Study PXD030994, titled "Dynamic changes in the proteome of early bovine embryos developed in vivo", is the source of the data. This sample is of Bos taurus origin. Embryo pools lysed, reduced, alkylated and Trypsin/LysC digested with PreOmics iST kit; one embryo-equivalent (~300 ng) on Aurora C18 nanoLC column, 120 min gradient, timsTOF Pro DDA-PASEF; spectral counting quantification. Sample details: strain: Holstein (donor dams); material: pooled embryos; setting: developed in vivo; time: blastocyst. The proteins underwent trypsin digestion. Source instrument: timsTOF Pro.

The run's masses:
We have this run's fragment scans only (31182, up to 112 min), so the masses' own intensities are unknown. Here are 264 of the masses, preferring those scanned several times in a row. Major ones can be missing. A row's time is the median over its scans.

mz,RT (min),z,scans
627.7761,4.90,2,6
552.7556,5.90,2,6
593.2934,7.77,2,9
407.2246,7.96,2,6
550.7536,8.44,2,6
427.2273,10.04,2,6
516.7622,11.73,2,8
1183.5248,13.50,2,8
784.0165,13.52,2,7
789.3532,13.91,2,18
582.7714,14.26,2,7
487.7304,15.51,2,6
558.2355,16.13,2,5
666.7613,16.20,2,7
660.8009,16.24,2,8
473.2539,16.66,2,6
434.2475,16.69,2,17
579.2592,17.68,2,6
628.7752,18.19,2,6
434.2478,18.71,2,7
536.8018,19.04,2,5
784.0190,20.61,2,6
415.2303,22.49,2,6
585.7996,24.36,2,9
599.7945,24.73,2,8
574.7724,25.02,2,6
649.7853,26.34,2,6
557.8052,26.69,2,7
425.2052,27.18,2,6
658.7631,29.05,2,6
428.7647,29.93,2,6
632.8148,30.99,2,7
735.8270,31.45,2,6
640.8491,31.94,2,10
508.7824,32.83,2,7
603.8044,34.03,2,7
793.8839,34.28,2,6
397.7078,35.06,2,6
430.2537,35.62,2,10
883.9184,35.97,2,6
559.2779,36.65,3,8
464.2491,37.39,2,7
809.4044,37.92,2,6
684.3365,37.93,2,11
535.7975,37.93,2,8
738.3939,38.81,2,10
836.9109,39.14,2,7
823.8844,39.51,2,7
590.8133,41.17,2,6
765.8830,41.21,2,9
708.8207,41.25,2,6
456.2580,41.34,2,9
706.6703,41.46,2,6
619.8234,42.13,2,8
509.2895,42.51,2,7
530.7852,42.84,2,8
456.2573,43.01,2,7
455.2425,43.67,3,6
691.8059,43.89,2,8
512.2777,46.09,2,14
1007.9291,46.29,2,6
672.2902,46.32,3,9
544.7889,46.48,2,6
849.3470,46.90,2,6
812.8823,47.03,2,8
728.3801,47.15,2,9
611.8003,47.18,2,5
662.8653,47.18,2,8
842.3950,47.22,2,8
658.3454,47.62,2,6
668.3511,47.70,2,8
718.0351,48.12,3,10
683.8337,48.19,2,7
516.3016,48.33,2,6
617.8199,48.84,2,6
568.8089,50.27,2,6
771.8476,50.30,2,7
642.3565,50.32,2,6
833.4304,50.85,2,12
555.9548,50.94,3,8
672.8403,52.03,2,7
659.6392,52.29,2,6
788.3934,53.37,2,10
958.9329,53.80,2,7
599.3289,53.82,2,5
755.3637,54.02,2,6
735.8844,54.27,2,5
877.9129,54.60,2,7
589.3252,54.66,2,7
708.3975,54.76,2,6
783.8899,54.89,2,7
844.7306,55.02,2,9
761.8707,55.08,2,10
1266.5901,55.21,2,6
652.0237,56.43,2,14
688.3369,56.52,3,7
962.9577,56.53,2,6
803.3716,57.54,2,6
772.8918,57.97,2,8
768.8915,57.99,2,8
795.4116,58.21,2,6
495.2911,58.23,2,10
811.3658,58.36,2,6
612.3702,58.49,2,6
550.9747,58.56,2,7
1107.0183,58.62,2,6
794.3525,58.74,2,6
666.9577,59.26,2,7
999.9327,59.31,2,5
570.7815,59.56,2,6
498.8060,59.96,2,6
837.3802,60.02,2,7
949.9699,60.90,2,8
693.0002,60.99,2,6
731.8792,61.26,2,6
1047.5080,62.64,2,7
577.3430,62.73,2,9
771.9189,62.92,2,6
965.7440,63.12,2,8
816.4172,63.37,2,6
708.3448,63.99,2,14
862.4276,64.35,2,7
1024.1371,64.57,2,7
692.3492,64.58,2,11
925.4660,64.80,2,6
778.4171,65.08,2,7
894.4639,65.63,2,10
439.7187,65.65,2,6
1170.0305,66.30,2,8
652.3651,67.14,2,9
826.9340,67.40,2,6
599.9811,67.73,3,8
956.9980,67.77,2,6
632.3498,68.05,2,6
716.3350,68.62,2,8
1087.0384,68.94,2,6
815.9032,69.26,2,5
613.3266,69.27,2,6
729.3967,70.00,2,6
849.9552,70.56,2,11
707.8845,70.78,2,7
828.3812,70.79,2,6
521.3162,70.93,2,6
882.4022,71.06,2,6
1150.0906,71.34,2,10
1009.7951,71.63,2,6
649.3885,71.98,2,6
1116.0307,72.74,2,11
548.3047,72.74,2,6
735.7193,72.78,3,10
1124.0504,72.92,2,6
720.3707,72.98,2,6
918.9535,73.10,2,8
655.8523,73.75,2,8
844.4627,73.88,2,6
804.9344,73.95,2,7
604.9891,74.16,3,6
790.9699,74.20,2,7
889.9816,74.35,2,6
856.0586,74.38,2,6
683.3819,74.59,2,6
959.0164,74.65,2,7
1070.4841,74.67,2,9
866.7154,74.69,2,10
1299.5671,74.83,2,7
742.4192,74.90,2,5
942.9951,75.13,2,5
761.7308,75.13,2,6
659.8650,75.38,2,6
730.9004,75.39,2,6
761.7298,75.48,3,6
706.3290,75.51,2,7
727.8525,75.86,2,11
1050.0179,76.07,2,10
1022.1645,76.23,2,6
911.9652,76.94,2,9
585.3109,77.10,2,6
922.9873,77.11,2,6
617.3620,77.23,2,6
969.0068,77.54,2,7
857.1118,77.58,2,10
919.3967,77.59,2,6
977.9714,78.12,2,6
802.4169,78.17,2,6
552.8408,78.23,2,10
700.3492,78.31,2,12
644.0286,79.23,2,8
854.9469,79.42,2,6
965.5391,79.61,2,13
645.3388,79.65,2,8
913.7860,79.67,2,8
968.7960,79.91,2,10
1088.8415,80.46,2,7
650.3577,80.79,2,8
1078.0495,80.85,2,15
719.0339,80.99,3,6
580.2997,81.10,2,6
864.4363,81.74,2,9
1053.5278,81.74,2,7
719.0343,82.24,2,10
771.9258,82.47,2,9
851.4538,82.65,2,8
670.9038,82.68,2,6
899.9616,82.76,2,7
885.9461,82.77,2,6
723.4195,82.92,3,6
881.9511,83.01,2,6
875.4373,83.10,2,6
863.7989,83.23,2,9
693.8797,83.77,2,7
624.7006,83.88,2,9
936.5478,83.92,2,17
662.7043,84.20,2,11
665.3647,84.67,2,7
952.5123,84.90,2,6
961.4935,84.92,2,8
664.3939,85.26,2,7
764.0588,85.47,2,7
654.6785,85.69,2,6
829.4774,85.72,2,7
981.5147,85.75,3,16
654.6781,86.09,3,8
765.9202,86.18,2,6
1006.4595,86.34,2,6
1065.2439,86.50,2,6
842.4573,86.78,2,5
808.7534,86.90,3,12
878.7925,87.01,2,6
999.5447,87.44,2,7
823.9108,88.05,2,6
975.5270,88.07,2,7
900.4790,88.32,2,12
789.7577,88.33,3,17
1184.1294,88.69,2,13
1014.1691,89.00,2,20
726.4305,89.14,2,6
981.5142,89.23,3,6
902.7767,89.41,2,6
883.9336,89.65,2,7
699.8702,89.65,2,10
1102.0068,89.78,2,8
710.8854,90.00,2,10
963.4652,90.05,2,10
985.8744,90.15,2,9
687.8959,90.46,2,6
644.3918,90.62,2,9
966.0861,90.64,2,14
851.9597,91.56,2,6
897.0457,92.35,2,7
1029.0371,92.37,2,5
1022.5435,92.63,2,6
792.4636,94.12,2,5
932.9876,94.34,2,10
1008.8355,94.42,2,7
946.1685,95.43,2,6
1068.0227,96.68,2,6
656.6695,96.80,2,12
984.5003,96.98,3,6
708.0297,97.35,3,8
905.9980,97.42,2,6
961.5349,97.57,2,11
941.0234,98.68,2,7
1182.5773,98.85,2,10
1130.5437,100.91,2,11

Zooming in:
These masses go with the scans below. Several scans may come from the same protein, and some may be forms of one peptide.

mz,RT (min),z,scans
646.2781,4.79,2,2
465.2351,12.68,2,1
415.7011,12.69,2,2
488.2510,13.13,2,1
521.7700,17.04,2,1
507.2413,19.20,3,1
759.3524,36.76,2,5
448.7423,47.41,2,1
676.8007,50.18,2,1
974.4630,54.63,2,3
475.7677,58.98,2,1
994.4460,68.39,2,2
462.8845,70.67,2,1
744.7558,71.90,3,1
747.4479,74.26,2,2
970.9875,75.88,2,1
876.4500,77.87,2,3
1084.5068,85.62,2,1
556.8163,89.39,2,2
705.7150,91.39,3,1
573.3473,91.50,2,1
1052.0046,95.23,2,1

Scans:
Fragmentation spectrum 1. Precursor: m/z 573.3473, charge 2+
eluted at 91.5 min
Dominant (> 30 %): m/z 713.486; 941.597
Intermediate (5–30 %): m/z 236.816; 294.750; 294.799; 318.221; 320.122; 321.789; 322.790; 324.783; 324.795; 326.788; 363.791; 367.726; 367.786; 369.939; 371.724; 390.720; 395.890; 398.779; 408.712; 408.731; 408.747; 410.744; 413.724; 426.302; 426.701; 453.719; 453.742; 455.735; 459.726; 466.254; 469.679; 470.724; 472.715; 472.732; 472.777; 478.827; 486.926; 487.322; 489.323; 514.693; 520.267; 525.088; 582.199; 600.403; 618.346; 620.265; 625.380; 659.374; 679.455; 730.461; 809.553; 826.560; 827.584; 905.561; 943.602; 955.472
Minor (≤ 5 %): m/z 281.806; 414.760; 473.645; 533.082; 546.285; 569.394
Peaks accounted for: 487.322 = y5, 600.403 = y6 +L, 713.486 = y7 +L, 826.560 = y8 +I, 941.597 = y9 +D, 320.122 = b3 +GFD, 546.285 = b5 +IL, 659.374 = b6 +L, 809.553 = y8-NH3
Best match: GFDILLGLGIK (99%)

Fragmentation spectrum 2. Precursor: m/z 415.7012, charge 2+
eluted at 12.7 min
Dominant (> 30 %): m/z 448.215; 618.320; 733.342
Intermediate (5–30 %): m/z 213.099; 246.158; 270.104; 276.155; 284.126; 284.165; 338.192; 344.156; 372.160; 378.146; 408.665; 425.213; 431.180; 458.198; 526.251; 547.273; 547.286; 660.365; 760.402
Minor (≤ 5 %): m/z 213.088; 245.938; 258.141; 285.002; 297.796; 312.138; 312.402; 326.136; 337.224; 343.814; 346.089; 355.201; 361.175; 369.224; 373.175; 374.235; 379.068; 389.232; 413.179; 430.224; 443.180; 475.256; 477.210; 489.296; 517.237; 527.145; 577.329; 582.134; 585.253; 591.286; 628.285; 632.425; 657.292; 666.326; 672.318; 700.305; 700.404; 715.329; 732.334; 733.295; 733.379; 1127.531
Peaks accounted for: 246.158 = y2 +AR, 448.215 = y4 +SD, 547.286 = y5 +V, 618.320 = y6 +A, 733.342 = y7 +D, 213.088 = b2 +PD, 284.126 = b3 +A, 585.253 = b6 +VSD, 344.156 = y3-NH3, 715.329 = y7-H2O, 373.175 = internal DAVS
Best match: PDAVSDAR (98%)

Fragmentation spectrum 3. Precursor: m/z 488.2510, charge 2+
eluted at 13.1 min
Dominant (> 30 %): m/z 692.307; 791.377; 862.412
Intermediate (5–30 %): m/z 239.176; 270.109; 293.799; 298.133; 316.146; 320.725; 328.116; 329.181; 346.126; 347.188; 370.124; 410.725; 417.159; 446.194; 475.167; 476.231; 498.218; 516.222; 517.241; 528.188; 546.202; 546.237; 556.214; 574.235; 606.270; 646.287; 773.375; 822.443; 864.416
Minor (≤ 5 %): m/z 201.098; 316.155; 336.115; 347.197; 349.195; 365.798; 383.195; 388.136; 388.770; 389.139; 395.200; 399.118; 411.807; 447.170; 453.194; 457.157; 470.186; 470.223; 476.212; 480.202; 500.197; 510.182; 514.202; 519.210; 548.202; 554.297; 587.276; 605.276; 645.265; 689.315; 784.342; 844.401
Peaks accounted for: 476.231 = y4, 605.276 = y5 +E, 692.307 = y6 +S, 791.377 = y7 +V, 862.412 = y8 +A, 329.181 = y3-H2O, 844.401 = y8-H2O, 346.126 = internal SEE, 370.124 = internal EEE-H2O, 388.136 = internal EEE, 475.167 = internal SEEE
Best match: LAVSEEEAK (99%)

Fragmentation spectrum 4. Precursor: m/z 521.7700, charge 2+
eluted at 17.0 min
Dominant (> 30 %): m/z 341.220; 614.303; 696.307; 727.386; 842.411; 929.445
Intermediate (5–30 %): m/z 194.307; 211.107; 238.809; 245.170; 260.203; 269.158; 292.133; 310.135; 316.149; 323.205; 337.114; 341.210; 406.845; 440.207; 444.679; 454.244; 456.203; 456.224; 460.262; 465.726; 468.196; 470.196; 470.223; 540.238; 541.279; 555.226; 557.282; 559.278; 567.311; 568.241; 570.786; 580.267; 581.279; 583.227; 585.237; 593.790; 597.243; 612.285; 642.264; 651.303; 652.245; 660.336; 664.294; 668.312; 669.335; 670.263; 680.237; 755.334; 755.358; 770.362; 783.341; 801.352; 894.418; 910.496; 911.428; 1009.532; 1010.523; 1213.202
Peaks accounted for: 557.282 = y4, 614.303 = y5 +G, 727.386 = y6 +L, 842.411 = y7 +D, 929.445 = y8 +S, 316.149 = b3 +LSD, 783.341 = b7, 911.428 = y8-H2O, 456.224 = y8-H2O++, 468.196 = internal LGC[Carbamidomethyl]H
Best match: LSDLGC[Carbamidomethyl]HLK (99%)

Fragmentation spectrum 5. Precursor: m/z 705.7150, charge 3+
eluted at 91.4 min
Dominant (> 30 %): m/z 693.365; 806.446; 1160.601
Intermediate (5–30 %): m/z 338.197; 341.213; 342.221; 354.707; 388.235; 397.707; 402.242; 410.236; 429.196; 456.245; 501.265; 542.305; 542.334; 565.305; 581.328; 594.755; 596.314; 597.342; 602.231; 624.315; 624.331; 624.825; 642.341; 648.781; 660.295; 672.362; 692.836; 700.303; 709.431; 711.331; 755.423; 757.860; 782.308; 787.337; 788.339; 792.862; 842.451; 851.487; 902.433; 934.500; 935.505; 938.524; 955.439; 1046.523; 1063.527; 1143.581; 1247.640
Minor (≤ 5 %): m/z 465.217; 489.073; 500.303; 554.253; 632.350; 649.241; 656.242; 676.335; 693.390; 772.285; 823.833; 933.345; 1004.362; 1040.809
Peaks accounted for: 402.242 = y3 +LNR, 565.305 = y4 +Y, 693.365 = y5 +Q, 806.446 = y6 +L, 934.500 = y7 +Q, 1063.527 = y8 +E, 1160.601 = y9 +P, 1247.640 = y10 +S, 624.315 = y10++, 341.213 = b3 +NLI, 456.245 = b4 +D, 642.341 = b6 +VS, 755.423 = b7 +L, 676.335 = y5-NH3, 1046.523 = y8-NH3, 1143.581 = y9-NH3, 935.505 = y16-H2O++, 624.331 = b6-H2O, 851.487 = b8-NH3, 938.524 = b9-NH3
Best match: NLIDVSLLSPEQLQYLNR (99%)

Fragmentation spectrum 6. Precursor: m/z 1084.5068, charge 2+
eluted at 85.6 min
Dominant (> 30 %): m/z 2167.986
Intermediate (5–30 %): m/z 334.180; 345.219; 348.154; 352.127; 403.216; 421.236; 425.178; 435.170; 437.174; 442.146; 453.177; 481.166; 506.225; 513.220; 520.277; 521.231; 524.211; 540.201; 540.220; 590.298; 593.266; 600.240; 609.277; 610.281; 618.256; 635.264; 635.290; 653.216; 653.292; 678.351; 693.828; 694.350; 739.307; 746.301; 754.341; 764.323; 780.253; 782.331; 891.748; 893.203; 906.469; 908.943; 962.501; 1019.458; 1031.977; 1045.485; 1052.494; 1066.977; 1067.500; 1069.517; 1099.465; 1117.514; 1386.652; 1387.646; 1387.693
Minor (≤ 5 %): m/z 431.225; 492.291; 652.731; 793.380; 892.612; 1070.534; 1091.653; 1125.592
Peaks accounted for: 345.219 = y3 +GIR, 492.291 = y4 +F, 678.351 = y6 +GE, 793.380 = y7 +D, 906.469 = y8 +L, 1069.517 = y9 +Y, 1386.652 = y12 +PGY, 693.828 = y12++, 908.943 = y16++, 352.127 = b3 +GM[Oxidation]F, 453.177 = b4 +T, 540.220 = b5 +S, 653.292 = b6 +I, 782.331 = b7 +E, 1099.465 = b10 +PGY, 1052.494 = y9-NH3, 435.170 = b4-H2O, 635.290 = b6-H2O, 764.323 = b7-H2O, 754.341 = a7, 2167.986 = prec, 1387.646 = y12 13C
Best match: GM[Oxidation]FTSIEPGYYLDGEFGIR (99%)

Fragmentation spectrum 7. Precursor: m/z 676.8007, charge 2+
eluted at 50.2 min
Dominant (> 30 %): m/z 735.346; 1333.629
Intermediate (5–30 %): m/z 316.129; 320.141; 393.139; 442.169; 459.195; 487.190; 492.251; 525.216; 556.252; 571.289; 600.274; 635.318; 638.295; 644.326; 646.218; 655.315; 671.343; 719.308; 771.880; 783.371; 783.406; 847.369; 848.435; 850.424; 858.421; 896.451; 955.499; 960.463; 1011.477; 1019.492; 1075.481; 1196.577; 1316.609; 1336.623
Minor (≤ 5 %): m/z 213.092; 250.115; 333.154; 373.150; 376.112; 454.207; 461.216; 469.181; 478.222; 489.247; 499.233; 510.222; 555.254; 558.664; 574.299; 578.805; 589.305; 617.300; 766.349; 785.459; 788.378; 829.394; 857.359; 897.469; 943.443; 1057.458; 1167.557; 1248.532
Peaks accounted for: 556.252 = y4, 719.308 = y5 +Y, 847.369 = y6 +Q, 960.463 = y7 +I, 1075.481 = y8 +D, 393.139 = b3 +NYD, 492.251 = y4-CH4SO, 655.315 = y5-CH4SO, 783.371 = y6-CH4SO, 943.443 = y7-NH3, 1011.477 = y8-CH4SO, 1057.458 = y8-H2O, 376.112 = b3-NH3, 250.115 = a2
Best match: NYDIQYFSM[Oxidation]R (99%)

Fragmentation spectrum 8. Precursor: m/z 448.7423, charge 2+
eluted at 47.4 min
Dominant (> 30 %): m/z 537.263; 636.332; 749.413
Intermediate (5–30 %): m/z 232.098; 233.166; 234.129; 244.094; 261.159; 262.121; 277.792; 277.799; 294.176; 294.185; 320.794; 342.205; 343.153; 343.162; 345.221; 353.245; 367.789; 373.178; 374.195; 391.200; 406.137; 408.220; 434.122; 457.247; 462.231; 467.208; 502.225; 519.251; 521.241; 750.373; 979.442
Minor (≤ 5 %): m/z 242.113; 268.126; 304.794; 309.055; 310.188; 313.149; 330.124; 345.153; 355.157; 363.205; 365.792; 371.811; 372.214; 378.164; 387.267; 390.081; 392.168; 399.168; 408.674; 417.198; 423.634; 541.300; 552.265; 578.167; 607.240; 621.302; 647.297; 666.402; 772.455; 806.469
Peaks accounted for: 294.185 = y2 +FK, 408.220 = y3 +N, 537.263 = y4 +E, 636.332 = y5 +V, 749.413 = y6 +L, 261.159 = b2 +FL, 750.373 = b6, 391.200 = y3-NH3, 519.251 = y4-H2O, 233.166 = a2, 244.094 = internal EN, 343.162 = internal VEN
Best match: FLVENFK (90%)

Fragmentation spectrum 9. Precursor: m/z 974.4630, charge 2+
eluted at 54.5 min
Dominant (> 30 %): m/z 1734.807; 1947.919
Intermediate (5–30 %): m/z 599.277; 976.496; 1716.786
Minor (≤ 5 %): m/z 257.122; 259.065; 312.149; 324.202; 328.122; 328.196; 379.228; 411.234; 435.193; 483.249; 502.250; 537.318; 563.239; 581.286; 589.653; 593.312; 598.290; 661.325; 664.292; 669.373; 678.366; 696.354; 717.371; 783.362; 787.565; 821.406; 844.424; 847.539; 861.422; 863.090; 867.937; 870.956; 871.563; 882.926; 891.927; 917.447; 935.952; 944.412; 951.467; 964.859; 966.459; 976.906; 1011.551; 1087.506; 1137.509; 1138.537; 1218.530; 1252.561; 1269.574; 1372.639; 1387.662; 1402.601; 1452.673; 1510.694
Peaks accounted for: 717.371 = y6, 861.422 = y8 +SG, 1252.561 = y11 +DEF, 1452.673 = y13 +TV, 1734.807 = y16 +PQG, 917.447 = y17++ +V, 696.354 = b7, 1087.506 = b10 +DEF, 1716.786 = y16-H2O, 1947.919 = prec, 483.249 = internal PQGTV
Best match: NVPQGTVDEFSGAEQLEK (90%)

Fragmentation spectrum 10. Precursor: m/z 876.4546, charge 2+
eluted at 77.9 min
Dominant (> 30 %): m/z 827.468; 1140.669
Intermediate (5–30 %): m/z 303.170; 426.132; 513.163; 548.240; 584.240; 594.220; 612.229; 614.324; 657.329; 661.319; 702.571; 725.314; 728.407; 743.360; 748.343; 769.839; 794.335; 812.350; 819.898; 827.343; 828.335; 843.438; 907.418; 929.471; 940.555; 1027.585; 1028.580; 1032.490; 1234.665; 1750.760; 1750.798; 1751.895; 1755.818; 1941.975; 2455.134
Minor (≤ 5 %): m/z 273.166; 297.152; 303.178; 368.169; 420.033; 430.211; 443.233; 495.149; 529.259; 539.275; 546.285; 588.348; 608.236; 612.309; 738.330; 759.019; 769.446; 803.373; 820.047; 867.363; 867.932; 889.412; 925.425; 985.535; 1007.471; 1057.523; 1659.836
Peaks accounted for: 588.348 = y5, 827.468 = y8 +PAA, 940.555 = y9 +L, 1027.585 = y10 +S, 1140.669 = y11 +L, 426.132 = b3 +M[Oxidation]YD, 513.163 = b4 +S, 612.229 = b5 +V, 725.314 = b6 +L, 812.350 = b7 +S, 925.425 = b8 +L, 495.149 = b4-H2O, 594.220 = b5-H2O, 661.319 = b6-CH4SO, 748.343 = b7-CH4SO, 794.335 = b7-H2O, 907.418 = b8-H2O, 584.240 = a5, 867.932 = prec-NH3++, 1751.895 = prec
Best match: M[Oxidation]YDSVLSLPAALQATR (90%)

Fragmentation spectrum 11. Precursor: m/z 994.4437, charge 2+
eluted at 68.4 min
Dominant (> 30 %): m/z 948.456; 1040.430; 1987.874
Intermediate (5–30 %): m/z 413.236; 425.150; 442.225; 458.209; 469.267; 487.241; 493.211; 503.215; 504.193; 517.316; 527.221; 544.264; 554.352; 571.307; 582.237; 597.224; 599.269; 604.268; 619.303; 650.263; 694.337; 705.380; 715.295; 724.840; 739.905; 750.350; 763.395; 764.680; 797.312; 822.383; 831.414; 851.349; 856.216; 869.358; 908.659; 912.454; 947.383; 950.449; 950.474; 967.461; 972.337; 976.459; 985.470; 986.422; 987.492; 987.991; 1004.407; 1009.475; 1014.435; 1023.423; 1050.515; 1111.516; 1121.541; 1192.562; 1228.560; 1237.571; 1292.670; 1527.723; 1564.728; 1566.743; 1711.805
Peaks accounted for: 493.211 = y4, 750.350 = y7 +GIS, 948.456 = y9 +PT, 1564.728 = y15, 1711.805 = y16 +F, 797.312 = b6, 1040.430 = b9 +AAT, 604.268 = b5-CH4SO, 650.263 = b5-H2O, 1987.874 = prec
Best match: EM[Oxidation]FPFEAATPTGISASC[Carbamidomethyl]R (90%)

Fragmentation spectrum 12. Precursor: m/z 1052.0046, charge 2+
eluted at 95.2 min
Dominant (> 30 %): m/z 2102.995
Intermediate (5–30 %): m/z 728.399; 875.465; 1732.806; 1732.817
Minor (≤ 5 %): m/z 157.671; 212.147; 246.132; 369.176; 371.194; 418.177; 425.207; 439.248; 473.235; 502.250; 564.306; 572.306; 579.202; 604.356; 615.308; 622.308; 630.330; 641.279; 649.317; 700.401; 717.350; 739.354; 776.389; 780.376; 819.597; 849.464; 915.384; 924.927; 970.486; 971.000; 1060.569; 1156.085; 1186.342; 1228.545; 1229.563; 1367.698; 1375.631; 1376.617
Peaks accounted for: 425.207 = y3 +YDK, 641.279 = y5 +ES, 1228.545 = y10, 1375.631 = y11 +F, 1732.817 = y14 +PFL, 371.194 = b4, 615.308 = b6 +PF, 728.399 = b7 +L, 875.465 = b8 +F, 700.401 = a7
Best match: VGVDPFLFSINSWESYDK (90%)

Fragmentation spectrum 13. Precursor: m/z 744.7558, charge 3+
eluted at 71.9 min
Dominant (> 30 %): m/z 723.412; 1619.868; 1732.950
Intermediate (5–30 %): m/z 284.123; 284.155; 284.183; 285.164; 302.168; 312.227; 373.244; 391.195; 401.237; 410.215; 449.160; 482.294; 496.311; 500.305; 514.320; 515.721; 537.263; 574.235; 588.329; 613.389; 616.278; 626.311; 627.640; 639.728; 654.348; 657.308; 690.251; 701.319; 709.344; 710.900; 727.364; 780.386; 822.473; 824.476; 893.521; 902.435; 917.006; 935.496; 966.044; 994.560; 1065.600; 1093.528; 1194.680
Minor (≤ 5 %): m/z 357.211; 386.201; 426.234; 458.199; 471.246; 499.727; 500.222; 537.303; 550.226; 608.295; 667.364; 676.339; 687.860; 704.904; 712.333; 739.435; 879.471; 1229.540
Peaks accounted for: 723.412 = y6, 822.473 = y7 +V, 893.521 = y8 +A, 994.560 = y9 +T, 1065.600 = y10 +A, 1619.868 = y15, 1732.950 = y16 +I, 966.044 = y18++ +VV, 302.168 = b3 +TTV, 401.237 = b4 +V, 500.305 = b5 +V, 613.389 = b6 +I, 588.329 = y11-H2O++, 284.155 = b3-H2O, 482.294 = b5-H2O, 373.244 = a4, 312.227 = internal VVI, 426.234 = internal VPQT, 626.311 = internal PDTLQA
Best match: TTVVVIPDTLQATAVPQTLHK (90%)

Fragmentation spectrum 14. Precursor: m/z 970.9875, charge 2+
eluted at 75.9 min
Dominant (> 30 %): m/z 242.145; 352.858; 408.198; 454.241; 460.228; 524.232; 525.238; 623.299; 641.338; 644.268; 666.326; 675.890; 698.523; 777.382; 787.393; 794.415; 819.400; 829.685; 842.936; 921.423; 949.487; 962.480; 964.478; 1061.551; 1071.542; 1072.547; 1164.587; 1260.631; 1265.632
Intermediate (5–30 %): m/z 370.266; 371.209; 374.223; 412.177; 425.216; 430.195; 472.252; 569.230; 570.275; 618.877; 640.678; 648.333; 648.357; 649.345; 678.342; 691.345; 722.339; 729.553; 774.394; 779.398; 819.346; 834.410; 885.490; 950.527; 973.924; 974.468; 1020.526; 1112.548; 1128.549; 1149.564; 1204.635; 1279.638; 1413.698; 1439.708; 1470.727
Peaks accounted for: 524.232 = y4, 623.299 = y5 +V, 949.487 = y9, 1020.526 = y10 +A, 1164.587 = y12 +GS, 1265.632 = y13 +T, 371.209 = b3 +AWI, 472.252 = b4 +T, 777.382 = b7 +GFT, 834.410 = b8 +G, 921.423 = b9 +S, 885.490 = y9-CH4SO, 454.241 = b4-H2O, 974.468 = b10-H2O, 962.480 = prec-NH3++
Best match: AWITGFTGSAGVAVVTM[Oxidation]EK (99%)

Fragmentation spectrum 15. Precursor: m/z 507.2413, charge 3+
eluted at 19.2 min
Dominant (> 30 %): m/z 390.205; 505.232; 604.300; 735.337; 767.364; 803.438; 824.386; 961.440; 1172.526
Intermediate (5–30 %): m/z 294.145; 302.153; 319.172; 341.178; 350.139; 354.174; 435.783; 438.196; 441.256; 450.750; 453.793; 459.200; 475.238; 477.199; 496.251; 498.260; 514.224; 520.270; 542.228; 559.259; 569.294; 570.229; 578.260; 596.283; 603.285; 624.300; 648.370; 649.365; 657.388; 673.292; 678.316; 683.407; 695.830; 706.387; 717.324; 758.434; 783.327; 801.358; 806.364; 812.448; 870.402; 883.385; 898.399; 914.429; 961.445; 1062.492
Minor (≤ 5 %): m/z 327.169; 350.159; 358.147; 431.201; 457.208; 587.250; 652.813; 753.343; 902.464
Peaks accounted for: 319.172 = y3 +SGR, 390.205 = y4 +A, 505.232 = y5 +D, 604.300 = y6 +V, 767.364 = y7 +Y, 824.386 = y8 +G, 961.445 = y9 +H, 1062.492 = y10 +T, 695.830 = y13++ +SIQ, 559.259 = b5, 753.343 = b7 +HG, 673.292 = b13++, 294.145 = y6-NH3++, 806.364 = y8-H2O, 1172.526 = y11-H2O, 678.316 = b6-H2O, 735.337 = b7-H2O, 898.399 = b8-H2O, 358.147 = internal HGY
Best match: ESIQTHGYVDASGR (99%)

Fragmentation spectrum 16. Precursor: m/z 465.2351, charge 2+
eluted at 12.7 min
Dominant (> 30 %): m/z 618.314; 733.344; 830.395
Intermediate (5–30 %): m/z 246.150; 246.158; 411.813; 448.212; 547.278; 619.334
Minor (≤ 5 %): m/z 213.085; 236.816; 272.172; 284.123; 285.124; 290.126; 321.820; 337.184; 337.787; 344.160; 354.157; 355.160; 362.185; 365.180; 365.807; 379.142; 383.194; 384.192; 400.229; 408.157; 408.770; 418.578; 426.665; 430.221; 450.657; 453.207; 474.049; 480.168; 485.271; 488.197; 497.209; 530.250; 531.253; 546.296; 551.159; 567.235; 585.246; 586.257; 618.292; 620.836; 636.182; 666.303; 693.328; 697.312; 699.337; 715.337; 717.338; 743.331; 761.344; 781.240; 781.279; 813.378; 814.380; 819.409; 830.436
Against scan 2, the neutral mass is about 99.07 Da heavier. The peaks in common include scan 2's y2, y4, y5, y6 and y7. Moved by the same mass: that scan's b3 to 383.194 (b4 here).
Peaks accounted for: 246.158 = y2 +AR, 448.212 = y4 +SD, 547.278 = y5 +V, 618.314 = y6 +A, 733.344 = y7 +D, 830.395 = y8 +P, 383.194 = b4, 344.160 = y3-NH3, 530.250 = y5-NH3, 715.337 = y7-H2O, 813.378 = y8-NH3, 365.180 = b4-H2O, 666.303 = b7-H2O, 213.085 = internal PD, 284.123 = internal PDA, 585.246 = internal PDAVSD
Best match: VPDAVSDAR (99%)

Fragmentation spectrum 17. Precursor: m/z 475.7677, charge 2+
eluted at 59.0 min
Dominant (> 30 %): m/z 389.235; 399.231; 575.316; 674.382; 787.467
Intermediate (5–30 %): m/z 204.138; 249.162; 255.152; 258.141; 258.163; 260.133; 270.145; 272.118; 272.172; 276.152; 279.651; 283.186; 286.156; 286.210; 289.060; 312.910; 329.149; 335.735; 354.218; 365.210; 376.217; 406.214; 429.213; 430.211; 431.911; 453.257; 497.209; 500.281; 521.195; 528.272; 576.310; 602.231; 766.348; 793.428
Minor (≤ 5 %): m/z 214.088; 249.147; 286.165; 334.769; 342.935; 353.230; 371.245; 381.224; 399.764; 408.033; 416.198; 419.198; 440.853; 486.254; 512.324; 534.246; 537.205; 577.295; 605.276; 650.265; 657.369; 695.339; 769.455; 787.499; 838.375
Peaks accounted for: 276.152 = y2 +EK, 389.235 = y3 +L, 575.316 = y4 +W, 674.382 = y5 +V, 787.467 = y6 +L, 376.217 = b3 +YLV, 258.141 = y2-H2O, 279.651 = y4-NH3++, 769.455 = y6-H2O, 657.369 = b5-H2O, 249.162 = a2
Best match: YLVWLEK (99%)

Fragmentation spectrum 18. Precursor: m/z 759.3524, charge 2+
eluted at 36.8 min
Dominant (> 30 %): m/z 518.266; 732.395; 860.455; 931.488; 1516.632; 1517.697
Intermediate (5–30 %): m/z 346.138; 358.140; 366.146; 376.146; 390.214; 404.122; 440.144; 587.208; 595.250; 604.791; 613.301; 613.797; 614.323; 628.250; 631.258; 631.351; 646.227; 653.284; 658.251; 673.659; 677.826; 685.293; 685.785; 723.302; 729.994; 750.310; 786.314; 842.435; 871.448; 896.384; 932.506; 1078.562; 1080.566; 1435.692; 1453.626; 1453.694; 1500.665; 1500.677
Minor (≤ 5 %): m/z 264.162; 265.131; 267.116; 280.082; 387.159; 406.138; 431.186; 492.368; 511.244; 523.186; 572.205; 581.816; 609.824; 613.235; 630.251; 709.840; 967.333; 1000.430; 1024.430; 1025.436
Peaks accounted for: 390.214 = y3 +QSR, 518.266 = y4 +Q, 631.351 = y5 +L, 732.395 = y6 +T, 860.455 = y7 +Q, 931.488 = y8 +A, 1078.562 = y9 +F, 613.301 = y10++ +M[Oxidation], 677.826 = y11++ +E, 440.144 = b3 +YEM[Oxidation], 587.208 = b4 +F, 658.251 = b5 +A, 786.314 = b6 +Q, 1000.430 = b8 +TL, 614.323 = y5-NH3, 842.435 = y7-H2O, 604.791 = y10-NH3++, 376.146 = b3-CH4SO, 1517.697 = prec, 366.146 = internal M[Oxidation]FA, 613.797 = y10++ 13C
Best match: YEM[Oxidation]FAQTLQQSR (99%)

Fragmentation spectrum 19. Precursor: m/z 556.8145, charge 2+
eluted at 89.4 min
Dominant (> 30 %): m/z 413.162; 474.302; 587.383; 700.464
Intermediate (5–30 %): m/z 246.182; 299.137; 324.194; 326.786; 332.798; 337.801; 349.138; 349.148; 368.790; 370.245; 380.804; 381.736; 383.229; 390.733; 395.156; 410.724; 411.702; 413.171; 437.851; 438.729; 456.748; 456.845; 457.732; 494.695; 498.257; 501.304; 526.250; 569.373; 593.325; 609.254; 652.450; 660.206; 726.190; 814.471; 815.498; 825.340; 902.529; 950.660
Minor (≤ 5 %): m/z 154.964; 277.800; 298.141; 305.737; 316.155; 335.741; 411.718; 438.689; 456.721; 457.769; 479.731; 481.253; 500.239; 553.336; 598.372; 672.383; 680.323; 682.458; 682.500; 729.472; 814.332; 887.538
Peaks accounted for: 474.302 = y4, 587.383 = y5 +I, 700.464 = y6 +L, 815.498 = y7 +D, 902.529 = y8 +S, 501.304 = y9++ +V, 298.141 = b3 +[Gln->pyro-Glu]-QVS, 413.162 = b4 +D, 526.250 = b5 +L, 370.245 = y3-NH3, 569.373 = y5-H2O, 682.458 = y6-H2O, 395.156 = b4-H2O, 498.257 = a5
Best match: [Gln->pyro-Glu]-QVSDLISVLR (99%)

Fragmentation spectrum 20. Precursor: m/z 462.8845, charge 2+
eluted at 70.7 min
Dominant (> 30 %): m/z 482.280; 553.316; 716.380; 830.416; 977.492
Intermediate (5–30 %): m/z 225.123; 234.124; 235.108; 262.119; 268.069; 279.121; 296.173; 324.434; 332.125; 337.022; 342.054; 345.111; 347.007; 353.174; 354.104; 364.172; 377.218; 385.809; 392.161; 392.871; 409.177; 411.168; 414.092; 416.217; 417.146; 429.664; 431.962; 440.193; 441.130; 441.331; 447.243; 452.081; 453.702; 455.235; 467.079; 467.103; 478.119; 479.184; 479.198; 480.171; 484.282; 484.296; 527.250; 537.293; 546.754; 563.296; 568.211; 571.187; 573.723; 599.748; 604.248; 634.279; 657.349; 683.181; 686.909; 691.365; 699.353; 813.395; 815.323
Peaks accounted for: no assignments
Best match: no confident match

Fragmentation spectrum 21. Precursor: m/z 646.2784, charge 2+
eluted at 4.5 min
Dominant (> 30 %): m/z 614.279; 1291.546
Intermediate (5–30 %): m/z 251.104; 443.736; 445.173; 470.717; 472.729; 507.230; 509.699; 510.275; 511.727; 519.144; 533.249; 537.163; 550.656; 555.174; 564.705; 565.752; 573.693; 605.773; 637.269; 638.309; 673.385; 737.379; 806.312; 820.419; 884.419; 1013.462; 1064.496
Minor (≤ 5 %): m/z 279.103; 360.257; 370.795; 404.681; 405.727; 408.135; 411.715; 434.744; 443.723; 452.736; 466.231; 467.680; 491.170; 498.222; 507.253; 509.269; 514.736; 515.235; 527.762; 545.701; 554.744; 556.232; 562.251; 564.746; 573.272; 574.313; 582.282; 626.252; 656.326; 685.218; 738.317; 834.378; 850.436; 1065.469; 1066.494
Peaks accounted for: 509.269 = y4, 638.309 = y5 +E, 737.379 = y6 +V, 884.419 = y7 +M[Oxidation], 1013.462 = y8 +E, 507.230 = y8++, 564.746 = y9++ +D, 279.103 = b2 +YD, 408.135 = b3 +E, 555.174 = b4 +M[Oxidation], 574.313 = y5-CH4SO, 673.385 = y6-CH4SO, 820.419 = y7-CH4SO, 498.222 = y8-H2O++, 556.232 = y9-NH3++, 491.170 = b4-CH4SO, 537.163 = b4-H2O, 806.312 = b7-CH4SO, 564.705 = b9-NH3++, 251.104 = a2, 614.279 = prec-CH4SO++, 637.269 = prec-H2O++, 1291.546 = prec
Best match: YDEM[Oxidation]VESM[Oxidation]KK (99%)

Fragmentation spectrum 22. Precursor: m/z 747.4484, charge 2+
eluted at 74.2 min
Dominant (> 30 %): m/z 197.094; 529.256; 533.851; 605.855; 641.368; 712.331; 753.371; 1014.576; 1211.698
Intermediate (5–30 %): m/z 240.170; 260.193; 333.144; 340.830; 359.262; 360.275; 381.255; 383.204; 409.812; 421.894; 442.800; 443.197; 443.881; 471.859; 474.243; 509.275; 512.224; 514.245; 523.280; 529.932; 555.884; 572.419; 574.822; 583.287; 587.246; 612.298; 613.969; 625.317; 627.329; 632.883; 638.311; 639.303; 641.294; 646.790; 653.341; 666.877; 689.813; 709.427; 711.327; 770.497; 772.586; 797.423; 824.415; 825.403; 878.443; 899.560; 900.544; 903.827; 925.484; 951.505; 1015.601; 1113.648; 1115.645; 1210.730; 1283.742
Peaks accounted for: 260.193 = y2 +LK, 359.262 = y3 +V, 770.497 = y7, 899.560 = y8 +E, 1014.576 = y9 +D, 1113.648 = y10 +V, 605.855 = y11++ +P, 641.368 = y12++ +A, 381.255 = b4
Best match: VIAPVDEAQLVVLK (99%)

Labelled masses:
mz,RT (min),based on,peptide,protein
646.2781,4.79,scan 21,YDEM[Oxidation]VESM[Oxidation]KK,YWHAE
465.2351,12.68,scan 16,VPDAVSDAR,FDX1
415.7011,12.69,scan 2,PDAVSDAR,FDX1
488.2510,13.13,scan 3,LAVSEEEAK,ARG2
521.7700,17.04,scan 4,LSDLGC[Carbamidomethyl]HLK,ARG2
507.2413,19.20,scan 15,ESIQTHGYVDASGR,SUSD2
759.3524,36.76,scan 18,YEM[Oxidation]FAQTLQQSR,VCP
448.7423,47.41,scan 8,FLVENFK,SUSD2
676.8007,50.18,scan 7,NYDIQYFSM[Oxidation]R,ARG2
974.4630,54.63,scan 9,NVPQGTVDEFSGAEQLEK,XPNPEP2
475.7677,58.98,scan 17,YLVWLEK,XPNPEP2
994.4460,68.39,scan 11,EM[Oxidation]FPFEAATPTGISASC[Carbamidomethyl]R,TMPO
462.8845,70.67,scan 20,no label,-
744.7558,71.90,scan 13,TTVVVIPDTLQATAVPQTLHK,IGSF3
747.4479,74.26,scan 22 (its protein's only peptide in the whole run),VIAPVDEAQLVVLK,PECAM1 (rests on one peptide)
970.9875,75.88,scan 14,AWITGFTGSAGVAVVTM[Oxidation]EK,XPNPEP2
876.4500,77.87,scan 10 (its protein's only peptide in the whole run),M[Oxidation]YDSVLSLPAALQATR,CLDN7 (rests on one peptide)
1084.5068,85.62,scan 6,GM[Oxidation]FTSIEPGYYLDGEFGIR,XPNPEP2
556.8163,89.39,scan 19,[Gln->pyro-Glu]-QVSDLISVLR,DDX5
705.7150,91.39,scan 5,NLIDVSLLSPEQLQYLNR,XPNPEP2
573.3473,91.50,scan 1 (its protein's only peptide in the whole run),GFDILLGLGIK,COL21A1 (rests on one peptide)
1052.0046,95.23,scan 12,VGVDPFLFSINSWESYDK,XPNPEP2

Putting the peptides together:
- Scans 2 and 16: 2 peptides of Adrenodoxin, mitochondrial (FDX1, P00257). These scans cover residues 165-173 of its 186 residues.
- Scans 3, 4 and 7: 3 peptides of Arginase-2, mitochondrial (ARG2, Q58DL1). These scans cover residues 58-66, 211-220 and 301-309 of its 354 residues.
- Scans 5, 6, 9, 12, 14 and 17: 6 peptides of Xaa-Pro aminopeptidase 2 (XPNPEP2, E1B735). These scans cover residues 89-107, 153-170, 378-402, 548-566 and 598-615 of its 673 residues.
- Scans 8 and 15: 2 peptides of Sushi domain containing 2 (SUSD2, F1MSE7). These scans cover residues 124-137 and 671-677 of its 847 residues.